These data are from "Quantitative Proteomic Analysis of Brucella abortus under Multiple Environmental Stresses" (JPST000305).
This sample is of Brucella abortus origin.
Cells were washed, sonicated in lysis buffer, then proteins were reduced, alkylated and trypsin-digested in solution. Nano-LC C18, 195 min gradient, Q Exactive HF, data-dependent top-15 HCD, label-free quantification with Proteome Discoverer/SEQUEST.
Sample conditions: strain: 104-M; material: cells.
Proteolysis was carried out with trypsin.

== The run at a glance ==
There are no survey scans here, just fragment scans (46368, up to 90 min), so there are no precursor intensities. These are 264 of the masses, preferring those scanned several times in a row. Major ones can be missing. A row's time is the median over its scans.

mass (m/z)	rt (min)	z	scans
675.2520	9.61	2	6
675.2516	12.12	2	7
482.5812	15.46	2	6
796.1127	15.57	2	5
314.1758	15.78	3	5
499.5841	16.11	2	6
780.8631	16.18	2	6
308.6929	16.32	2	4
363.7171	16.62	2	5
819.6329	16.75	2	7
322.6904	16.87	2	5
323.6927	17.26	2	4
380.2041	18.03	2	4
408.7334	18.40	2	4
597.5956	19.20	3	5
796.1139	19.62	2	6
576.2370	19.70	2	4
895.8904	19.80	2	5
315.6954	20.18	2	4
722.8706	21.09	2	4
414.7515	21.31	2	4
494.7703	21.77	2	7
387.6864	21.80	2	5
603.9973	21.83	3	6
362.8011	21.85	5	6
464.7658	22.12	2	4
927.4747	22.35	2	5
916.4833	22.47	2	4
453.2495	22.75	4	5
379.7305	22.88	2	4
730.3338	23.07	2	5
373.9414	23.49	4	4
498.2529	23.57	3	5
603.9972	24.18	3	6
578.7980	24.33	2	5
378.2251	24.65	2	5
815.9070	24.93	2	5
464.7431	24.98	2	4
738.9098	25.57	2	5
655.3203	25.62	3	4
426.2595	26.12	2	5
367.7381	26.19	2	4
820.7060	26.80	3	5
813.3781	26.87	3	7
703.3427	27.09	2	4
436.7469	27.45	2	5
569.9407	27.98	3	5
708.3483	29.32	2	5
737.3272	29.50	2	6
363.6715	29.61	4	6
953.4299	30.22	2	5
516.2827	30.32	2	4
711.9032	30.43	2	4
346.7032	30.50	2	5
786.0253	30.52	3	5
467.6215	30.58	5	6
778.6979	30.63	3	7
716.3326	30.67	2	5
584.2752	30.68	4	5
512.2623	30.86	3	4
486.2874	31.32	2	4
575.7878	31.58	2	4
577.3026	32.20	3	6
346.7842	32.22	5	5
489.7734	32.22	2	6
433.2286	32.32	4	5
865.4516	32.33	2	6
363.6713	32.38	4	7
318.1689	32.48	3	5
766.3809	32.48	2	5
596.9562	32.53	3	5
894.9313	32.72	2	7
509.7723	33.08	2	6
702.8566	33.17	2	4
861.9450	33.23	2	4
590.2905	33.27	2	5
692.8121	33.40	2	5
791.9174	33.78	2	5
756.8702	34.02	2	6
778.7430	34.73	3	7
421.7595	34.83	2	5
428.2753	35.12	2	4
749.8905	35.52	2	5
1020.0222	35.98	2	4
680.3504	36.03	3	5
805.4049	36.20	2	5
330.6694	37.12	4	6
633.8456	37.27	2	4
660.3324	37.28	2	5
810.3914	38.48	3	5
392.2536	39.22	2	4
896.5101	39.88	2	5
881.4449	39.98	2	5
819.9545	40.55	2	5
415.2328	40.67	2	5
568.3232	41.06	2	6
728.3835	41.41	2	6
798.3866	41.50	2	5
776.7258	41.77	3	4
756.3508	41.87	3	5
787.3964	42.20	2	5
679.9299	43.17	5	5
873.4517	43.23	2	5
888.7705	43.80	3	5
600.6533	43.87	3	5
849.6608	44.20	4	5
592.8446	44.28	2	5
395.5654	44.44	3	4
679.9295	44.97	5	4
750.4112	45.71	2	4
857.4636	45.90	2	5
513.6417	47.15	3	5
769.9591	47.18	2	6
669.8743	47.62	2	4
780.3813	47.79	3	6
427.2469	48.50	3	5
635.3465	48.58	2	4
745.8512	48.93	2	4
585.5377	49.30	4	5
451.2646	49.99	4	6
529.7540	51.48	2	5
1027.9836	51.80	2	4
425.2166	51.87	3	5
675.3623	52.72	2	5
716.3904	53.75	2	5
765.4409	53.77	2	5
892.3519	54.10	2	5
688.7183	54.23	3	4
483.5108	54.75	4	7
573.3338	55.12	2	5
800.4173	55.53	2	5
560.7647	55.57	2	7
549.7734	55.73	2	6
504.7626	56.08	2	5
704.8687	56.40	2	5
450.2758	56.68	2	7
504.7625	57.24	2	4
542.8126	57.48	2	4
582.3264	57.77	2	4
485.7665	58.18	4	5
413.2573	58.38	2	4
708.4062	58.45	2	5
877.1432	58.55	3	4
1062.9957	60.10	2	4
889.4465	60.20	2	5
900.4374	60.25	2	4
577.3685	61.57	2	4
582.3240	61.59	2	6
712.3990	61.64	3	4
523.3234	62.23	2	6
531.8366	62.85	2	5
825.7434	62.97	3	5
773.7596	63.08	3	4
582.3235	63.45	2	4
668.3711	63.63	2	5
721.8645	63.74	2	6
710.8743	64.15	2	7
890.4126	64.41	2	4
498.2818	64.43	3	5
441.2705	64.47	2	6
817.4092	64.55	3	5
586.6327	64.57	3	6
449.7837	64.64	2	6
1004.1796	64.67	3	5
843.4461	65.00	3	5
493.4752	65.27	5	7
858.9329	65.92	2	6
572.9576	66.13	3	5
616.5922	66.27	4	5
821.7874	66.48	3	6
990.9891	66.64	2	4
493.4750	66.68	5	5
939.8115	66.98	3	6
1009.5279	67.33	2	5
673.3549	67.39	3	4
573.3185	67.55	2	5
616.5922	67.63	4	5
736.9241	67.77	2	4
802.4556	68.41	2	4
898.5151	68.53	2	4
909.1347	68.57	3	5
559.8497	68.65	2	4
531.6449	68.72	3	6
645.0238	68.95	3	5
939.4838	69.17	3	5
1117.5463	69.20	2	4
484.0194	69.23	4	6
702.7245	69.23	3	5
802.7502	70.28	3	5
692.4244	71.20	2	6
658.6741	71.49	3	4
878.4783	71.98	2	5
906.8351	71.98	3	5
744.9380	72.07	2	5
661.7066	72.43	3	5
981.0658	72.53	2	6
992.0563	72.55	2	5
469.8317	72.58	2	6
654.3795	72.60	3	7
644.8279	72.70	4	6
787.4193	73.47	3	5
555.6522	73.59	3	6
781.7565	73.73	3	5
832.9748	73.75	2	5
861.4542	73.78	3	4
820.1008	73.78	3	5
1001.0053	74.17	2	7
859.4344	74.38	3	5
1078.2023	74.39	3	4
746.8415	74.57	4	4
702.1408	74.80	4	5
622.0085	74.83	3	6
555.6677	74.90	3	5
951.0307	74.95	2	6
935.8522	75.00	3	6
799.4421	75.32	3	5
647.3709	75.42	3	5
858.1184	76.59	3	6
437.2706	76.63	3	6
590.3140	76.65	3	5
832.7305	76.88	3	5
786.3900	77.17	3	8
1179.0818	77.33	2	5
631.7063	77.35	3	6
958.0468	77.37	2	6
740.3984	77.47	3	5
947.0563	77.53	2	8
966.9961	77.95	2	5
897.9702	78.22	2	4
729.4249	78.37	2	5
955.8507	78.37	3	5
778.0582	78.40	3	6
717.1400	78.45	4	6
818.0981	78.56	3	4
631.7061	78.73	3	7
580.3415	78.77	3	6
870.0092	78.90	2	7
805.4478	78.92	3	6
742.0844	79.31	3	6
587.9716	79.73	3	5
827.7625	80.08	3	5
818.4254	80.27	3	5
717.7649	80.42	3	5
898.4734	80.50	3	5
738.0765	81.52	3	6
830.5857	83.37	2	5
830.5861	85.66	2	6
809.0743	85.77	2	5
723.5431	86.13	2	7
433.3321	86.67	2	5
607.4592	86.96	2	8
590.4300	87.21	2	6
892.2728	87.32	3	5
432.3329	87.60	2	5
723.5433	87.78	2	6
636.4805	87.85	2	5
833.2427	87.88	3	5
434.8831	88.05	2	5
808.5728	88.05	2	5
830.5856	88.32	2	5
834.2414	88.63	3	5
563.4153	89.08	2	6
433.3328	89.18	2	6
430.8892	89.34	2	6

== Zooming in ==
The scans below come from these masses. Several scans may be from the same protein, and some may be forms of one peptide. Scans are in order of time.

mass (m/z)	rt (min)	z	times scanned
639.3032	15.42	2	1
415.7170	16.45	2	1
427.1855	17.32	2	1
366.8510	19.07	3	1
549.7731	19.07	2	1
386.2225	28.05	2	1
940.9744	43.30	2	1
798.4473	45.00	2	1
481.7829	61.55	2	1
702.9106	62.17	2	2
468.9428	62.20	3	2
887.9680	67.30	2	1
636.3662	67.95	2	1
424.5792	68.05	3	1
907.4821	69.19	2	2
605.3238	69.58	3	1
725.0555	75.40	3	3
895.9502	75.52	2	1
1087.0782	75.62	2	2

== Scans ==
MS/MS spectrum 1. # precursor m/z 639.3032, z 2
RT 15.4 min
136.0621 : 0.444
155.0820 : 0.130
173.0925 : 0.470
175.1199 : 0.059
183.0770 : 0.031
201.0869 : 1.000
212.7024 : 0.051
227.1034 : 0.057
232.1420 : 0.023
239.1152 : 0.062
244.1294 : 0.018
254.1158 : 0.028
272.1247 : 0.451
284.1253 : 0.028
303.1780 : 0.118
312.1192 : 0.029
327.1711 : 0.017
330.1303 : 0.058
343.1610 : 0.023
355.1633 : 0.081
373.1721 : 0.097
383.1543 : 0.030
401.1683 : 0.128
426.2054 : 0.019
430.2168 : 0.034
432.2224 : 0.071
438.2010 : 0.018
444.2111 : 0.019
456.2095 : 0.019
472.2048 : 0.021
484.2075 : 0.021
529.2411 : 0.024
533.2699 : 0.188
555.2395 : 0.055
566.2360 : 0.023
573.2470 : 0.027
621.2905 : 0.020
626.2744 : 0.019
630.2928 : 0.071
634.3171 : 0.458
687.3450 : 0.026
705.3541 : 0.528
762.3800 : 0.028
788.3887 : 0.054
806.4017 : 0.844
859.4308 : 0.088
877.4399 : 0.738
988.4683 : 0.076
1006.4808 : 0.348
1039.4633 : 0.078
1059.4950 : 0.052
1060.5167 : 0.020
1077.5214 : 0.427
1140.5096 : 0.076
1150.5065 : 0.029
Rank 1: AEAEATATTEAGR
Probability: 99%
Assignments:
ion	m/z
y1	175.12
y2	232.14
y3	303.18
y4	432.22
y5	533.27
y6	634.32
y7	705.35
y8	806.40
y9	877.44
y10	1006.48
y11	1077.52
b2	201.09
b3	272.12
b4	401.17
b5	472.20
b6	573.25
y7-H2O	687.35
y8-H2O	788.39
y9-H2O	859.43
y9-H2O^2	430.22
y10-H2O	988.47
b2-H2O	183.08
b3-H2O	254.12
b4-H2O	383.15
b6-H2O	555.24
b7-H2O	626.27
a2	173.09
a3	244.13
a4	373.17
a5	444.21
p-H2O^2	630.29
internal EAE-H2O	312.12
internal EAE	330.13

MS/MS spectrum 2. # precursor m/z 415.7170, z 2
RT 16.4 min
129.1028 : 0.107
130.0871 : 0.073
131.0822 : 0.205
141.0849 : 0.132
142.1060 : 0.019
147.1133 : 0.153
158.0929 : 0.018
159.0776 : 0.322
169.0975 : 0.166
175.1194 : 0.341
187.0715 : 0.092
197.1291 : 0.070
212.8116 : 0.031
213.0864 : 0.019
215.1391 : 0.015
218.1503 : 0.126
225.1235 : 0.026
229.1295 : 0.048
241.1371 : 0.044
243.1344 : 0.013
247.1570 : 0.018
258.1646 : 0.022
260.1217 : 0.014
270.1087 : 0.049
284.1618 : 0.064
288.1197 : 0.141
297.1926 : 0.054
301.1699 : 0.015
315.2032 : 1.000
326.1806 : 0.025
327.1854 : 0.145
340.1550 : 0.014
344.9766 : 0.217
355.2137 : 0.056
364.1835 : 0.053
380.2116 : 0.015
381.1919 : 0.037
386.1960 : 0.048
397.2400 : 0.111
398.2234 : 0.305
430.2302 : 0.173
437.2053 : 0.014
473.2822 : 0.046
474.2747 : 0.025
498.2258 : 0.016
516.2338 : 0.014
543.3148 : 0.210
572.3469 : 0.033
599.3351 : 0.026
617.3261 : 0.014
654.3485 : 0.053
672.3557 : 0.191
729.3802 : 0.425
Rank 1: TGEIDPAK
Probability: 99%
Assignments:
ion	m/z
y1	147.11
y2	218.15
y3	315.20
y4	430.23
y5	543.31
y6	672.36
y7	729.38
b2	159.08
b3	288.12
b5	516.23
y1-H2O	129.10
y1-NH3	130.09
y3-H2O	297.19
y6-H2O	654.35
b3-H2O	270.11
b5-H2O	498.23
a2	131.08
a3	260.12
internal PA	169.10
internal GE	187.07
internal DP	213.09
internal EI-CO	215.14
internal EI-H2O	225.12
internal EI	243.13

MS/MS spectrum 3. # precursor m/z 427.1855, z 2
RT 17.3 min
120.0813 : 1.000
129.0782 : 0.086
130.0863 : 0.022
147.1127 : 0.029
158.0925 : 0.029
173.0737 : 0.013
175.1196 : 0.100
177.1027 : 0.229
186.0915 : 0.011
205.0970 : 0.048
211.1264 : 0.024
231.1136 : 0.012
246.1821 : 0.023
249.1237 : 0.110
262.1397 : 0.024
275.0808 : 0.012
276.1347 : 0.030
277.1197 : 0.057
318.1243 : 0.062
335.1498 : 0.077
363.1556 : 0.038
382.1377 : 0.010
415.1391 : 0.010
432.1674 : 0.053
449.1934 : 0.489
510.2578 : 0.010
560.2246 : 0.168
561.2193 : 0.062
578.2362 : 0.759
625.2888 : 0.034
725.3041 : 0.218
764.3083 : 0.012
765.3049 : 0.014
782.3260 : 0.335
Rank 1: AGFENC(+57.02)R
Probability: 99%
Assignments:
ion	m/z
y1	175.12
y2	335.15
y3	449.19
y4	578.24
y5	725.30
y5^2	363.16
y6	782.33
b3	276.13
y1-NH3	158.09
y2-NH3	318.12
y3-NH3	432.17
y4-H2O	560.22
y6-H2O	764.31
y6-NH3	765.30
internal GF-CO	177.10
internal GF	205.10
internal FE-CO	249.12
internal NC(+57.02)	275.08
internal FE	277.12
Imm-F	120.08

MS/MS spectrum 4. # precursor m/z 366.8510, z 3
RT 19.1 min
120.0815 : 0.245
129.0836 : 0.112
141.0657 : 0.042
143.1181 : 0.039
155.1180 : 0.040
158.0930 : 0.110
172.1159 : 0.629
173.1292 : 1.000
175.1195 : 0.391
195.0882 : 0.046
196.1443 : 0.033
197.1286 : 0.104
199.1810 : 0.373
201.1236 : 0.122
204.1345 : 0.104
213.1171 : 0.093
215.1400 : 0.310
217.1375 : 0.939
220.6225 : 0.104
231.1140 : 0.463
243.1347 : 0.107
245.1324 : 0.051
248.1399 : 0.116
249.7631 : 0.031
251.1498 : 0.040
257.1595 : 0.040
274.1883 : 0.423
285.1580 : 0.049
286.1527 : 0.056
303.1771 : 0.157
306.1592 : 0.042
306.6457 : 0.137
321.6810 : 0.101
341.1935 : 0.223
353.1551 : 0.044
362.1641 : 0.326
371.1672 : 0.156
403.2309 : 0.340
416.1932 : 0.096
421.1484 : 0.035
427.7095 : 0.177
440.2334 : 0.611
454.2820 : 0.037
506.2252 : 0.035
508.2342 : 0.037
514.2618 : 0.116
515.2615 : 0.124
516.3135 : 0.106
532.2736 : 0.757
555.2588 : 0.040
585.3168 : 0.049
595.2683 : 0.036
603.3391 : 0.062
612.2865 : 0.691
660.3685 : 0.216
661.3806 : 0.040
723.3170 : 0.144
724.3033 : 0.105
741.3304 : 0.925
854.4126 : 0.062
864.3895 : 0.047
Rank 1: MIIEGDHQR
Probability: 99%
Assignments:
ion	m/z
y1	175.12
y2	303.18
y3	440.23
y3^2	220.62
y4	555.26
y5	612.29
y5^2	306.65
y6	741.33
y6^2	371.17
y7	854.41
y7^2	427.71
b2	245.13
y1-NH3	158.09
y2-NH3	286.15
y6-H2O	723.32
y6-NH3	724.30
y6-H2O^2	362.16
a2	217.14
internal IE-CO	215.14
internal IE	243.13

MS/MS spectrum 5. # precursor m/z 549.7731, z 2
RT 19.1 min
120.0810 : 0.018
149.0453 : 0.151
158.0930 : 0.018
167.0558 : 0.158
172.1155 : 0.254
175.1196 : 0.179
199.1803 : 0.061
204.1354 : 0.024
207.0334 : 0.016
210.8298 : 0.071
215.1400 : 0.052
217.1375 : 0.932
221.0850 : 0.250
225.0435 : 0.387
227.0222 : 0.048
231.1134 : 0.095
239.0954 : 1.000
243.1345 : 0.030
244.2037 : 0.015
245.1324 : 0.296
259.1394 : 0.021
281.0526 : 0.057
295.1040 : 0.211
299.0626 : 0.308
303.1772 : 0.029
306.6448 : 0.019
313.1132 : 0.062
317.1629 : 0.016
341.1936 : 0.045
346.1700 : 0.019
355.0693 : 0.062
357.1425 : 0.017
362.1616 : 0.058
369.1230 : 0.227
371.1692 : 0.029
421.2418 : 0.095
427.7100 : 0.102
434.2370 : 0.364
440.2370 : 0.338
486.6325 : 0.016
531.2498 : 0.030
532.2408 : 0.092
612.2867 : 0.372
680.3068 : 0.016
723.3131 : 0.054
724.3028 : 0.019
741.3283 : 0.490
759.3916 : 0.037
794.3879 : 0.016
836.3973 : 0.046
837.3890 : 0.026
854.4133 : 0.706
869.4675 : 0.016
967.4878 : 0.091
The same neutral mass as scan 4, at another charge and at about the same time. Recurring here: that scan's y2, y3, y5, y5^2, y6, y6^2, y7 and y7^2.
Rank 1: MIIEGDHQR
Probability: 99%
Assignments:
ion	m/z
y1	175.12
y2	303.18
y3	440.24
y5	612.29
y5^2	306.64
y6	741.33
y6^2	371.17
y7	854.41
y7^2	427.71
y8	967.49
b2	245.13
y1-NH3	158.09
y6-H2O	723.31
y6-NH3	724.30
y6-H2O^2	362.16
y7-H2O	836.40
y7-NH3	837.39
a2	217.14
internal IE-CO	215.14
internal IE	243.13

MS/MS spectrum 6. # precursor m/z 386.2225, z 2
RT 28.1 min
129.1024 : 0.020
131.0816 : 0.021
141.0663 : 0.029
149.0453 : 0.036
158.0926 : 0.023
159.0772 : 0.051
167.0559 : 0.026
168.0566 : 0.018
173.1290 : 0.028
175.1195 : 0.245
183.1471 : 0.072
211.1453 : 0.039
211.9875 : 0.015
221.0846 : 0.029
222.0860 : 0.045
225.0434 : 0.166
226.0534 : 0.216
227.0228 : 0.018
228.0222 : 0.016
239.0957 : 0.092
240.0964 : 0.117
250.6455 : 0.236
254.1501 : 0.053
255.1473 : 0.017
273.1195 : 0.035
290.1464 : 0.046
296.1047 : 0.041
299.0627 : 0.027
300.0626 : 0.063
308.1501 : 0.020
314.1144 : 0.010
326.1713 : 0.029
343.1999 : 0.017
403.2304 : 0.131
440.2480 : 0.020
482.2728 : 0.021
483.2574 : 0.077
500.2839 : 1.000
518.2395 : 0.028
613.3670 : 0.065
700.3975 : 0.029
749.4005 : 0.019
Rank 1: ASIPLDR
Probability: 99%
Assignments:
ion	m/z
y1	175.12
y2	290.15
y3	403.23
y4	500.28
y4^2	250.65
y5	613.37
y6	700.40
b2	159.08
y1-NH3	158.09
y2-NH3	273.12
y4-H2O	482.27
y4-NH3	483.26
b2-H2O	141.07
b3-H2O	254.15
a2	131.08
internal IP	211.15
internal PLD	326.17

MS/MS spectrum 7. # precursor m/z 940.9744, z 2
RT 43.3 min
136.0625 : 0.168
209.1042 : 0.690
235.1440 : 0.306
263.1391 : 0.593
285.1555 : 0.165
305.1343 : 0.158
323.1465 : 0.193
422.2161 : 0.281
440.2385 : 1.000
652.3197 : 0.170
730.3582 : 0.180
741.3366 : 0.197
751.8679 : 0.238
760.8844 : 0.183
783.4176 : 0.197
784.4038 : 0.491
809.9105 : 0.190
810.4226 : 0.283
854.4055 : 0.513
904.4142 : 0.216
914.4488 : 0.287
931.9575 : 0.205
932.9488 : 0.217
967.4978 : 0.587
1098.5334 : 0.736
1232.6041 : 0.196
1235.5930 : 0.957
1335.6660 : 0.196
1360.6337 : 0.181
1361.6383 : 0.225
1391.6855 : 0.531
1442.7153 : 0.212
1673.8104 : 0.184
Against scan 5, the neutral mass is about 782.40 Da heavier. Shared peaks include that scan's y3, y6, y7 and y8.
Rank 1: YVVQGVHMIIEGDHQR
Probability: 99%
Assignments:
ion	m/z
y3	440.24
y6	741.34
y7	854.41
y8	967.50
y9	1098.53
y10	1235.59
y12	1391.69
y14^2	809.91
b2	263.14
b7	783.42
b8	914.45
y13-NH3^2	751.87
a2	235.14
p-H2O^2	931.96
internal VQG	285.16
internal QGVH	422.22

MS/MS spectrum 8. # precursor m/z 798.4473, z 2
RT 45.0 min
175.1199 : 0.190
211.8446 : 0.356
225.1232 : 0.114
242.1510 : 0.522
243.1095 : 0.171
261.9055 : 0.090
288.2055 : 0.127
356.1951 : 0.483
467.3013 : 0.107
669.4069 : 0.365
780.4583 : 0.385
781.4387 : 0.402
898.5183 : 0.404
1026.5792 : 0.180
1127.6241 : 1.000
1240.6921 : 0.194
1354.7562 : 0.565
Rank 1: IQNITQTQGPNILR
Probability: 99%
Assignments:
ion	m/z
y1	175.12
y2	288.21
y6	669.41
y8	898.52
y9	1026.58
y10	1127.62
y11	1240.69
y12	1354.76
b2	242.15
b3	356.20
b2-NH3	225.12
internal QN	243.11

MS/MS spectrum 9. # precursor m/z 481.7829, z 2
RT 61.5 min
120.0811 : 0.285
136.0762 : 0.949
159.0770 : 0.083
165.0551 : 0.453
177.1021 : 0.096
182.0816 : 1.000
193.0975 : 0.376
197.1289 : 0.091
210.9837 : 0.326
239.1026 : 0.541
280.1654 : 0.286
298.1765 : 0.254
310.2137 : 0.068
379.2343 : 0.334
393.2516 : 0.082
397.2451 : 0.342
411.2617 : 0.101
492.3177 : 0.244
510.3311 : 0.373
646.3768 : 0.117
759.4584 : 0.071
Rank 1: IPVTVLTGY
Probability: 99%
Assignments:
ion	m/z
y1	182.08
y2	239.10
b3	310.21
b4	411.26
b5	510.33
b4-H2O	393.25
b5-H2O	492.32
internal TG	159.08
internal PV	197.13
internal PVT-H2O	280.17
internal PVT	298.18
internal PVTV	397.25
Imm-Y	136.08

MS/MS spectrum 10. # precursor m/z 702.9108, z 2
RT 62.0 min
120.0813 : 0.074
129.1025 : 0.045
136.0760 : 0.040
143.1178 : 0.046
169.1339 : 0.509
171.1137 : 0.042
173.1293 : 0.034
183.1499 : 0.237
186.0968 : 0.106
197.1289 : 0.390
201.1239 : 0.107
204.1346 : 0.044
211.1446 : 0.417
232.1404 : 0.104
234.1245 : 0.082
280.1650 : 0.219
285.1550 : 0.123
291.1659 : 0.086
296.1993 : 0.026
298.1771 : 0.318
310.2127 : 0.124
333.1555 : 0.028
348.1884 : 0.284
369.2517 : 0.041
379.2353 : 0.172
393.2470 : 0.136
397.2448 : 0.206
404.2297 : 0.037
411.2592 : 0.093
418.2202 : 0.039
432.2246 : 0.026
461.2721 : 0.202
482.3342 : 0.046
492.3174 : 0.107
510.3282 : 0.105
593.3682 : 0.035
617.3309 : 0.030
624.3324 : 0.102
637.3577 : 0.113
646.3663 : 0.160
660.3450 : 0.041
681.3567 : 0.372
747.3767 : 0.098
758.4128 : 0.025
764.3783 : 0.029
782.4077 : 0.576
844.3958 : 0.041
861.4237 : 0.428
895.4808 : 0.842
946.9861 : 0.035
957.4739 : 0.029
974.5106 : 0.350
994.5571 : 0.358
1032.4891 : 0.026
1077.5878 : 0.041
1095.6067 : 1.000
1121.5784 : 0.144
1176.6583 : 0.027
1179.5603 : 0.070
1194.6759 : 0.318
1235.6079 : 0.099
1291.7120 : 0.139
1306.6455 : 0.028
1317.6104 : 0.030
Relative to scan 9, the neutral mass is about 442.26 Da heavier. The peaks in common include that scan's b3, b4 and b5. Moved by the same mass: scan 9's y1 to 624.33 (y6 here), y2 to 681.36 (y7 here).
Rank 1: IPVTVLTGYLGSGK
Probability: 99%
Assignments:
ion	m/z
y2	204.13
y3	291.17
y4	348.19
y5	461.27
y6	624.33
y7	681.36
y8	782.41
y9	895.48
y10	994.56
y11	1095.61
y12	1194.68
y13	1291.71
y13^2	646.37
b2	211.14
b3	310.21
b4	411.26
b5	510.33
y1-H2O	129.10
y11-H2O	1077.59
y12-H2O	1176.66
y13-H2O^2	637.36
b4-H2O	393.25
b5-H2O	492.32
a2	183.15
a5	482.33
internal LG-CO	143.12
internal PV-CO	169.13
internal LG	171.11
internal VT-CO	173.13
internal PV	197.13
internal VT	201.12
internal PVT-H2O	280.17
internal PVT	298.18
internal PVTV	397.24
Imm-Y	136.08

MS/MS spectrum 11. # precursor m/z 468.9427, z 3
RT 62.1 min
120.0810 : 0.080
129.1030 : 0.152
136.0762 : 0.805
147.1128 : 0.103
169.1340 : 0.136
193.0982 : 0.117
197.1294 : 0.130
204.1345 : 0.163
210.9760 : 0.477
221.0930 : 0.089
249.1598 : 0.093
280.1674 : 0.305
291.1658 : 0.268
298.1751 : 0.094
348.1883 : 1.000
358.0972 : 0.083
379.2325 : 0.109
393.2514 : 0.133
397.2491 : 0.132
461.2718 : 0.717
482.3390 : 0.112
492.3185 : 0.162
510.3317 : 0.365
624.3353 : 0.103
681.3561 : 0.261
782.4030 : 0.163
Same neutral mass as scan 10, in a different charge state and at about the same time. Shared peaks include that scan's b5, y2, y3, y4, y5, y6, y7 and y8.
Rank 1: IPVTVLTGYLGSGK
Probability: 99%
Assignments:
ion	m/z
y1	147.11
y2	204.13
y3	291.17
y4	348.19
y5	461.27
y6	624.34
y7	681.36
y8	782.40
b5	510.33
y1-H2O	129.10
b4-H2O	393.25
b5-H2O	492.32
internal PV-CO	169.13
internal GY-CO	193.10
internal PV	197.13
internal GY	221.09
internal PVT-H2O	280.17
internal PVT	298.18
Imm-Y	136.08

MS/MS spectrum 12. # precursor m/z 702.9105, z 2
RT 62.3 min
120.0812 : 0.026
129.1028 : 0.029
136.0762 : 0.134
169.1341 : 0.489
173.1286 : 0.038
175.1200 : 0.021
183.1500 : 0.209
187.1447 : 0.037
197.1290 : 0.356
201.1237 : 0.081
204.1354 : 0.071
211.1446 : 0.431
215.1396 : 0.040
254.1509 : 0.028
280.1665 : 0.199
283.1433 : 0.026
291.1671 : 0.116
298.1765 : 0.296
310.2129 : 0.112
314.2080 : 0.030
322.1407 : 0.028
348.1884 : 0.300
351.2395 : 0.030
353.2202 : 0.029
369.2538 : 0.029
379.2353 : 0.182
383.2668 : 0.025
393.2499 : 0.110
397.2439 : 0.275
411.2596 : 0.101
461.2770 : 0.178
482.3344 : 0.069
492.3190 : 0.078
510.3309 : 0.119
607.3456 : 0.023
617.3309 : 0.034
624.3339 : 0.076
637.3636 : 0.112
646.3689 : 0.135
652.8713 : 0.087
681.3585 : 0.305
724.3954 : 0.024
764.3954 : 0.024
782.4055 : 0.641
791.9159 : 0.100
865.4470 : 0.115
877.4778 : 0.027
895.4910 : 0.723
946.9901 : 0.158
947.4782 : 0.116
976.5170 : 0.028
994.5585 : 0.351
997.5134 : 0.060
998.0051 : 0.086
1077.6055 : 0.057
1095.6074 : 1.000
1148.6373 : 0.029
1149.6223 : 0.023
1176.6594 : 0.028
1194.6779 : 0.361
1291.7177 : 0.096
The same neutral mass as scan 11, at another charge and at about the same time. Recurring here: scan 11's b5, y2, y3, y4, y5, y6, y7 and y8.
Rank 1: IPVTVLTGYLGSGK
Probability: 99%
Assignments:
ion	m/z
y2	204.14
y3	291.17
y4	348.19
y5	461.28
y6	624.33
y7	681.36
y8	782.41
y9	895.49
y10	994.56
y11	1095.61
y12	1194.68
y13	1291.72
y13^2	646.37
b2	211.14
b3	310.21
b4	411.26
b5	510.33
y1-H2O	129.10
y8-H2O	764.40
y9-H2O	877.48
y11-H2O	1077.61
y12-H2O	1176.66
y13-H2O^2	637.36
b4-H2O	393.25
b5-H2O	492.32
a2	183.15
a4	383.27
a5	482.33
internal PV-CO	169.13
internal VT-CO	173.13
internal LT-CO	187.14
internal PV	197.13
internal VT	201.12
internal LT	215.14
internal PVT-H2O	280.17
internal PVT	298.18
internal TVL	314.21
internal TGY	322.14
internal PVTV	397.24
Imm-Y	136.08

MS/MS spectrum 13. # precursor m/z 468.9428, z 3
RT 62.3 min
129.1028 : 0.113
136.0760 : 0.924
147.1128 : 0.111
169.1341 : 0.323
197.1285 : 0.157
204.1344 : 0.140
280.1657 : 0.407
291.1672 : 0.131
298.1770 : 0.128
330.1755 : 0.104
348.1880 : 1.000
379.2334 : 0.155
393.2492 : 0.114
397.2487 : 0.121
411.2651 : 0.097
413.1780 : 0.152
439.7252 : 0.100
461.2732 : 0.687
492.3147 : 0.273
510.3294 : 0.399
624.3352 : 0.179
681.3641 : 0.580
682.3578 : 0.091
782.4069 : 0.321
The same neutral mass as scan 12, in a different charge state and at about the same time. Shared peaks include scan 12's b5, y2, y3, y4, y5, y6, y7 and y8.
Rank 1: IPVTVLTGYLGSGK
Probability: 99%
Assignments:
ion	m/z
y1	147.11
y2	204.13
y3	291.17
y4	348.19
y5	461.27
y6	624.34
y7	681.36
y8	782.41
b4	411.27
b5	510.33
y1-H2O	129.10
y4-H2O	330.18
b4-H2O	393.25
b5-H2O	492.31
internal PV-CO	169.13
internal PV	197.13
internal PVT-H2O	280.17
internal PVT	298.18
internal PVTV	397.25
Imm-Y	136.08

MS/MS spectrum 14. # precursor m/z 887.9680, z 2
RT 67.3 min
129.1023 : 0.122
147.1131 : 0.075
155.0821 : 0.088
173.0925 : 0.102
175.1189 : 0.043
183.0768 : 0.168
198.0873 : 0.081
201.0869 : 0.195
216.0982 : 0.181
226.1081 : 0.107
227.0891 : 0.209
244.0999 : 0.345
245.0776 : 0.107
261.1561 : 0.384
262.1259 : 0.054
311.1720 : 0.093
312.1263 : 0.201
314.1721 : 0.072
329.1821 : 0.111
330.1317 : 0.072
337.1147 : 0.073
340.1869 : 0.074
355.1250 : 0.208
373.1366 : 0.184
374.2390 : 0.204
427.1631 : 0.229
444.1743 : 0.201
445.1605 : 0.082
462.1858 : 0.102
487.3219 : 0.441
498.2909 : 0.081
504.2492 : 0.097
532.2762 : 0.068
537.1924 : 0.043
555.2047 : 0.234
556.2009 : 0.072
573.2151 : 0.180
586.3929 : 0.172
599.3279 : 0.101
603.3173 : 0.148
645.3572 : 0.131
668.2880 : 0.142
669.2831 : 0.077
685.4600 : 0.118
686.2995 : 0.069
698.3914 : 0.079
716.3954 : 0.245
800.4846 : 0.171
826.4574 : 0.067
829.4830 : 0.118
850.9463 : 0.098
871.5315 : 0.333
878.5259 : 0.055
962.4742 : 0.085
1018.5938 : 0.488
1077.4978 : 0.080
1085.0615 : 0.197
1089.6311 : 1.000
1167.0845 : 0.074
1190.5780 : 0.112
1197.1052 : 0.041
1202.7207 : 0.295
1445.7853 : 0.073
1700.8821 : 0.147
Rank 1: EAEDQIAFADVVLINK
Probability: 99%
Assignments:
ion	m/z
y1	147.11
y2	261.16
y3	374.24
y4	487.32
y5	586.39
y6	685.46
y7	800.48
y8	871.53
y9	1018.59
y10	1089.63
y11	1202.72
y13	1445.79
b2	201.09
b3	330.13
b4	445.16
b5	573.22
b6	686.30
y1-H2O	129.10
b2-H2O	183.08
b5-H2O	555.20
b6-H2O	668.29
a2	173.09
internal ED	245.08
internal DVV	314.17
internal EDQ-H2O	355.13
internal EDQ	373.14
internal AEDQ	444.17
Another precursor seems to contribute: NTLYPEIEPFKEEMLQVSSLHR, charge 3, m/z 887.45; its peaks: y1 175.12, b2 216.10, b3 329.18, y5 599.33, y6 698.39, y7 826.46, y14 1700.88

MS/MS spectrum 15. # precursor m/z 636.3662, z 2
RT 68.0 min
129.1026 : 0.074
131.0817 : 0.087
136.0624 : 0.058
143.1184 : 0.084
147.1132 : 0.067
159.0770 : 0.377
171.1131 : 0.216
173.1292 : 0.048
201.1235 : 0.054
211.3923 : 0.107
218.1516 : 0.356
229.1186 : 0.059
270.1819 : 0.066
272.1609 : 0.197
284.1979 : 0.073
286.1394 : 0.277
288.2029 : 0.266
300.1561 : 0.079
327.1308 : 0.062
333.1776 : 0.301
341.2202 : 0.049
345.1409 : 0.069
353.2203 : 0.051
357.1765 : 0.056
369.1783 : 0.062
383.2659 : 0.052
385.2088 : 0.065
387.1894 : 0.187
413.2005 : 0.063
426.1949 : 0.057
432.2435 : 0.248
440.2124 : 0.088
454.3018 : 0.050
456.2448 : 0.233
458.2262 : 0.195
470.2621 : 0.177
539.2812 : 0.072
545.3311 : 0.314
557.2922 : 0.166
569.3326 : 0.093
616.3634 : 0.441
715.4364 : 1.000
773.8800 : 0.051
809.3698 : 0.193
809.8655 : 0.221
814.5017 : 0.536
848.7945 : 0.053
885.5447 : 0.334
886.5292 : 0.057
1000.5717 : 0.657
Rank 1: TGLDAVVALVDAK
Probability: 99%
Assignments:
ion	m/z
y1	147.11
y2	218.15
y3	333.18
y4	432.24
y5	545.33
y6	616.36
y7	715.44
y8	814.50
y9	885.54
y10	1000.57
b2	159.08
b3	272.16
b4	387.19
b5	458.23
b6	557.29
y1-H2O	129.10
y2-NH3	201.12
b4-H2O	369.18
b5-H2O	440.21
b6-H2O	539.28
a2	131.08
internal GL-CO	143.12
internal GL	171.11
internal LD	229.12
internal AVV	270.18
internal VAL	284.20
internal GLD	286.14
internal LDA	300.16
internal AVVA	341.22
internal GLDA	357.18
internal VVAL	383.27
internal DAVV	385.21

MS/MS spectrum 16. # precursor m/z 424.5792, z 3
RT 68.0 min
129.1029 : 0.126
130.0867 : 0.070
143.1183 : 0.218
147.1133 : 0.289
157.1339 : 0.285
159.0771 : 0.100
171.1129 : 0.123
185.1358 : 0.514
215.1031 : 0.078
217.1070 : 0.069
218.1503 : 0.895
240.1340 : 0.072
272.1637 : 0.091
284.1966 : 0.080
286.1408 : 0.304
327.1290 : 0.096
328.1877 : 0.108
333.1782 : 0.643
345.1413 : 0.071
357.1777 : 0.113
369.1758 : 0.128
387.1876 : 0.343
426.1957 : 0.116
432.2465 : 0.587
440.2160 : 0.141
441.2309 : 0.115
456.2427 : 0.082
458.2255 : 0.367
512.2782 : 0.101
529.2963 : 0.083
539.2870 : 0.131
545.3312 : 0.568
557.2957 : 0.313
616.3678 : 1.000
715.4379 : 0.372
The same neutral mass as scan 15, at another charge and at about the same time. Recurring here: that scan's b6, y1, y2, y3, y4, y5, y6 and y7.
Rank 1: TGLDAVVALVDAK
Probability: 99%
Assignments:
ion	m/z
y1	147.11
y2	218.15
y3	333.18
y4	432.25
y5	545.33
y6	616.37
y7	715.44
b2	159.08
b3	272.16
b4	387.19
b5	458.23
b6	557.30
y1-H2O	129.10
y1-NH3	130.09
b4-H2O	369.18
b5-H2O	440.22
b6-H2O	539.29
a6	529.30
internal GL-CO	143.12
internal GL	171.11
internal VD	215.10
internal VAL	284.20
internal GLD	286.14
internal LVD	328.19
internal GLDA	357.18

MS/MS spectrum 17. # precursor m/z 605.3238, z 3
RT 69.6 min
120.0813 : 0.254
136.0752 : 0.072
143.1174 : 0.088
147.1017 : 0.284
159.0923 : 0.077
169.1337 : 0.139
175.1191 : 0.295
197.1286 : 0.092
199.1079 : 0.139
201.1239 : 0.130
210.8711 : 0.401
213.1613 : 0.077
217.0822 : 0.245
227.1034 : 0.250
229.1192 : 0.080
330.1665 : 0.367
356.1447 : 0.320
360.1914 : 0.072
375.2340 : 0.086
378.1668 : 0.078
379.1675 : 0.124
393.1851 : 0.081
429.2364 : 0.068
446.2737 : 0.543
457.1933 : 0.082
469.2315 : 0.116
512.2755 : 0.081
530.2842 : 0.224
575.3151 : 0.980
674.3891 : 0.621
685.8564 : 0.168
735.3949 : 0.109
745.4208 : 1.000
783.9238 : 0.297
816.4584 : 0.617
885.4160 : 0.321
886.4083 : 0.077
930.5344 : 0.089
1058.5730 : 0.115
Rank 1: TDLVTPEELAAVEATVR
Probability: 99%
Assignments:
ion	m/z
y1	175.12
y3	375.23
y4	446.27
y5	575.32
y6	674.39
y7	745.42
y8	816.46
y10	1058.57
b2	217.08
b3	330.17
b4	429.24
b5	530.28
b8	885.42
b5-H2O	512.28
internal TP	199.11
internal VT	201.12
internal LV	213.16
internal PE	227.10
internal DL	229.12
internal PEE	356.14
internal TPEE	457.19
internal PEEL	469.23

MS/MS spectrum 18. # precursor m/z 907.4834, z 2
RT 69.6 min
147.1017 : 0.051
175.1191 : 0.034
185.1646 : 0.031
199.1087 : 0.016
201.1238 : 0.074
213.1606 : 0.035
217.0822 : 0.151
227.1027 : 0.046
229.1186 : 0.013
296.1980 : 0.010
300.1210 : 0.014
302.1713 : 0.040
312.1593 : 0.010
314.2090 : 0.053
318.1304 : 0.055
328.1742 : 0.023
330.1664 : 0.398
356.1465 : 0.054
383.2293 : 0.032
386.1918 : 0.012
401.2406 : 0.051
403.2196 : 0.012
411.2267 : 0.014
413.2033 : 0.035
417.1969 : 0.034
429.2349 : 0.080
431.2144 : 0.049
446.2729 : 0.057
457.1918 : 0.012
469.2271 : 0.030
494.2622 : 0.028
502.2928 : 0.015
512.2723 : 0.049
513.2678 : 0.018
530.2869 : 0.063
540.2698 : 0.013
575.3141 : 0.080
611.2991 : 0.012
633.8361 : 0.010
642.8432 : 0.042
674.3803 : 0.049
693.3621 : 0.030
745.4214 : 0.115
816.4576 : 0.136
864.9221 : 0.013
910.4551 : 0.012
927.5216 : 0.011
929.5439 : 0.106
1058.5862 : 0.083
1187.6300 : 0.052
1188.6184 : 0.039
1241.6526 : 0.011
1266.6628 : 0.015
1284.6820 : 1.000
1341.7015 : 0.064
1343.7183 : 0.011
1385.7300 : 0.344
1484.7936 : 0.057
The same neutral mass as scan 17, in a different charge state and at about the same time. Shared peaks include that scan's b5, y1, y4, y5, y6, y7, y8 and y10.
Rank 1: TDLVTPEELAAVEATVR
Probability: 99%
Assignments:
ion	m/z
y1	175.12
y4	446.27
y5	575.31
y6	674.38
y7	745.42
y8	816.46
y9	929.54
y10	1058.59
y11	1187.63
y12	1284.68
y12^2	642.84
y13	1385.73
y13^2	693.36
y14	1484.79
b2	217.08
b3	330.17
b4	429.23
b5	530.29
y12-H2O	1266.66
y12-H2O^2	633.84
b3-H2O	312.16
b4-H2O	411.23
b5-H2O	512.27
a3	302.17
a4	401.24
internal LV-CO	185.16
internal TP	199.11
internal VT	201.12
internal LV	213.16
internal PE	227.10
internal DL	229.12
internal LVT-H2O	296.20
internal LVT	314.21
internal PEE	356.15
internal TPEE	457.19
internal PEEL	469.23
internal PEELA	540.27

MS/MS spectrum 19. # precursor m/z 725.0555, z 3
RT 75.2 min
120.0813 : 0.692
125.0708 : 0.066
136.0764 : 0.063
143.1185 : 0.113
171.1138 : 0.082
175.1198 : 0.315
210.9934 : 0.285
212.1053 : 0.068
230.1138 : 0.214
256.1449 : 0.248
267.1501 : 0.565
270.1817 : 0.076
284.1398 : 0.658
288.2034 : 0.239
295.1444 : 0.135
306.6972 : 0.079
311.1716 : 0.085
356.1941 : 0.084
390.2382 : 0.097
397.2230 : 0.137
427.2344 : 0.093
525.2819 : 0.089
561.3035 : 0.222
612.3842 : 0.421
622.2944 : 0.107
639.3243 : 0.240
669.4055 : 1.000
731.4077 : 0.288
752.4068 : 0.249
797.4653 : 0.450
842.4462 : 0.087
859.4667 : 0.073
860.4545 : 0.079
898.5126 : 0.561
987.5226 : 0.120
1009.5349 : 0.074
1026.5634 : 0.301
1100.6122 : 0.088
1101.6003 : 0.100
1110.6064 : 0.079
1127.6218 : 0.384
Relative to scan 8, this peptide measures about 577.26 Da heavier. Shared peaks include that scan's y1, y2, y6, y8, y9 and y10.
Rank 1: FFPWIQNITQTQGPNILR
Probability: 99%
Assignments:
ion	m/z
y1	175.12
y2	288.20
y5	612.38
y5^2	306.70
y6	669.41
y7	797.47
y8	898.51
y9	1026.56
y10	1127.62
b2	295.14
a2	267.15
internal PN	212.11
internal TQ	230.11
internal PW-CO	256.14
internal PW	284.14
internal IQN	356.19
internal PWI	397.22
internal PWIQ	525.28
internal PWIQN	639.32
internal PWIQNI	752.41
Imm-F	120.08

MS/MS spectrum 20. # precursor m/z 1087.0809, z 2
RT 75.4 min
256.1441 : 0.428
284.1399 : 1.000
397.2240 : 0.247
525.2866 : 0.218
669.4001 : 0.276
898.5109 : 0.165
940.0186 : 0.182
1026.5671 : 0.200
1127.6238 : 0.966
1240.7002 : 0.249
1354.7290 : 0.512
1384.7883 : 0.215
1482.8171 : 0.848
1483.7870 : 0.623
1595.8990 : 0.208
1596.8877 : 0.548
Same neutral mass as scan 19, in a different charge state and at about the same time. Shared peaks include scan 19's y6, y8, y9 and y10.
Rank 1: FFPWIQNITQTQGPNILR
Probability: 99%
Assignments:
ion	m/z
y6	669.40
y8	898.51
y9	1026.57
y10	1127.62
y11	1240.70
y12	1354.73
y13	1482.82
y14	1595.90
y16^2	940.02
internal PW-CO	256.14
internal PW	284.14
internal PWI	397.22

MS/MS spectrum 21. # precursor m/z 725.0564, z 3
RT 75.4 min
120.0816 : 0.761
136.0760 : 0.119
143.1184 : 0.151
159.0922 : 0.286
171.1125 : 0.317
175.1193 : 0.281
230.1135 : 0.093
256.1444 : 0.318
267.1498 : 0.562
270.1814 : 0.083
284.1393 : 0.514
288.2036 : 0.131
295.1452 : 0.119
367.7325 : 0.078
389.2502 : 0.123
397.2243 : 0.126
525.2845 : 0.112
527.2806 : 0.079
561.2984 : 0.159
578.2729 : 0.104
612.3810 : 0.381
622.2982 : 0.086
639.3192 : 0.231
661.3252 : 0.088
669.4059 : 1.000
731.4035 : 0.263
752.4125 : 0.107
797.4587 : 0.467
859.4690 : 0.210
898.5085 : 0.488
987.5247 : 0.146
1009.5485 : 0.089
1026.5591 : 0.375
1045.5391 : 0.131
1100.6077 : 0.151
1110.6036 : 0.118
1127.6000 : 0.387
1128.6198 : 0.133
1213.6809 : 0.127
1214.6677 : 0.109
Same neutral mass as scan 20, at another charge and at about the same time. Recurring here: that scan's y6, y8, y9 and y10.
Rank 1: FFPWIQNITQTQGPNILR
Probability: 99%
Assignments:
ion	m/z
y1	175.12
y2	288.20
y5	612.38
y6	669.41
y7	797.46
y8	898.51
y9	1026.56
y10	1127.60
b2	295.15
b4	578.27
y9-NH3	1009.55
y10-NH3	1110.60
a2	267.15
internal TQ	230.11
internal PW-CO	256.14
internal PW	284.14
internal PWI	397.22
internal PWIQ	525.28
internal PWIQN	639.32
internal PWIQNI	752.41
Imm-F	120.08
Imm-W	159.09

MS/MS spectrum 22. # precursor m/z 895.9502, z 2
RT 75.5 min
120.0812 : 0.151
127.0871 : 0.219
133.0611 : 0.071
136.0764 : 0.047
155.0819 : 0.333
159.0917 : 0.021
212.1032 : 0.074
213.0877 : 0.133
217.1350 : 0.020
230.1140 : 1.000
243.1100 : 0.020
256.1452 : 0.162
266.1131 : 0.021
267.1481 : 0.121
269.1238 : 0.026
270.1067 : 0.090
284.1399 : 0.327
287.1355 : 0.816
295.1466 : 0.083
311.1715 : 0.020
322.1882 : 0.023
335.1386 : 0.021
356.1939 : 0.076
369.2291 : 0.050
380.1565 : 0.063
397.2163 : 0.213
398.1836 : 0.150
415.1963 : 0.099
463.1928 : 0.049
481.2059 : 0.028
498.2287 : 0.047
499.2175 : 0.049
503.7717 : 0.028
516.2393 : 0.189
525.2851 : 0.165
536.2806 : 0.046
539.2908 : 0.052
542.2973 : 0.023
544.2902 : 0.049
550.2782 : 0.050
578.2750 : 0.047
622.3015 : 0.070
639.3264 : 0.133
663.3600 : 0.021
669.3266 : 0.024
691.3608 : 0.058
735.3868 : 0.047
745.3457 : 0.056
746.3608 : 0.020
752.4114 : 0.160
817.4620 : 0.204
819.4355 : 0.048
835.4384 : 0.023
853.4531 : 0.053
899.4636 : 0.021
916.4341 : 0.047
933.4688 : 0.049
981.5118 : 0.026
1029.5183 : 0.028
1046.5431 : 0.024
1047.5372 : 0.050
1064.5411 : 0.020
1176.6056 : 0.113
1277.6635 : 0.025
Compared with scan 19, this peptide measures about 382.26 Da lighter. Shared peaks include that scan's b2. Shifted by that mass: scan 19's y7 to 415.20 (y4 here), y10 to 745.35 (y7 here).
Rank 1: FFPWIQNITQTQGPN
Probability: 99%
Assignments:
ion	m/z
y1	133.06
y2	230.11
y3	287.14
y4	415.20
y5	516.24
y7	745.35
b2	295.15
b4	578.28
b5	691.36
b7	933.47
b8	1046.54
y2-H2O	212.10
y2-NH3	213.09
y3-H2O	269.12
y3-NH3	270.11
y5-H2O	498.23
y5-NH3	499.22
b7-NH3	916.43
b8-NH3	1029.52
a2	267.15
a4	550.28
internal GP-CO	127.09
internal GP	155.08
internal QN	243.11
internal PW-CO	256.15
internal PW	284.14
internal IQN	356.19
internal PWIQ	525.29
internal FPWI	544.29
internal PWIQN	639.33
internal PWIQNI	752.41
Imm-F	120.08
Imm-W	159.09

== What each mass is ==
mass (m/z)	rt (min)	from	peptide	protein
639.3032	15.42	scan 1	AEAEATATTEAGR	Cobalamin synthesis protein/P47K family protein (Q579K0)
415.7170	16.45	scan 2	TGEIDPAK	Cobalamin synthesis protein/P47K family protein (Q579K0)
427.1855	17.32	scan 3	AGFENC(+57.02)R	Cobalamin synthesis protein/P47K family protein (Q579K0)
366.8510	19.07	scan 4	MIIEGDHQR	Cobalamin synthesis protein/P47K family protein (Q579K0)
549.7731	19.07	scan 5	MIIEGDHQR	Cobalamin synthesis protein/P47K family protein (Q579K0)
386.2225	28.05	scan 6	ASIPLDR	Cobalamin synthesis protein/P47K family protein (Q579K0)
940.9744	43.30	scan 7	YVVQGVHMIIEGDHQR	Cobalamin synthesis protein/P47K family protein (Q579K0)
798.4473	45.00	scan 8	IQNITQTQGPNILR	Cobalamin synthesis protein/P47K family protein (Q579K0)
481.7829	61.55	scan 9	IPVTVLTGY	Cobalamin synthesis protein/P47K family protein (Q579K0)
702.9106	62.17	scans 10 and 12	IPVTVLTGYLGSGK	Cobalamin synthesis protein/P47K family protein (Q579K0)
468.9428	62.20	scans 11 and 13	IPVTVLTGYLGSGK	Cobalamin synthesis protein/P47K family protein (Q579K0)
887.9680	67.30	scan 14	EAEDQIAFADVVLINK	Cobalamin synthesis protein/P47K family protein (Q579K0)
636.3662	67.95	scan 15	TGLDAVVALVDAK	Cobalamin synthesis protein/P47K family protein (Q579K0)
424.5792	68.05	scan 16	TGLDAVVALVDAK	Cobalamin synthesis protein/P47K family protein (Q579K0)
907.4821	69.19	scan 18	TDLVTPEELAAVEATVR	Cobalamin synthesis protein/P47K family protein (Q579K0)
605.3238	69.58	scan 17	TDLVTPEELAAVEATVR	Cobalamin synthesis protein/P47K family protein (Q579K0)
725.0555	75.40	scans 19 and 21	FFPWIQNITQTQGPNILR	Cobalamin synthesis protein/P47K family protein (Q579K0)
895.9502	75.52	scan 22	FFPWIQNITQTQGPN	Cobalamin synthesis protein/P47K family protein (Q579K0)
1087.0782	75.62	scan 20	FFPWIQNITQTQGPNILR	Cobalamin synthesis protein/P47K family protein (Q579K0)

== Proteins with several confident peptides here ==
- Scans 1, 2, 3, 4, 5, 6, 7, 8, 9, 10, 11, 12, 13, 14, 15, 16, 17, 18, 19, 20, 21 and 22: 14 peptides of Cobalamin synthesis protein/P47K family protein (BruAb2_0247, Q579K0). These scans cover residues 2-28, 128-140, 151-183, 197-203, 292-317, 331-346 and 372-378 of its 379 residues.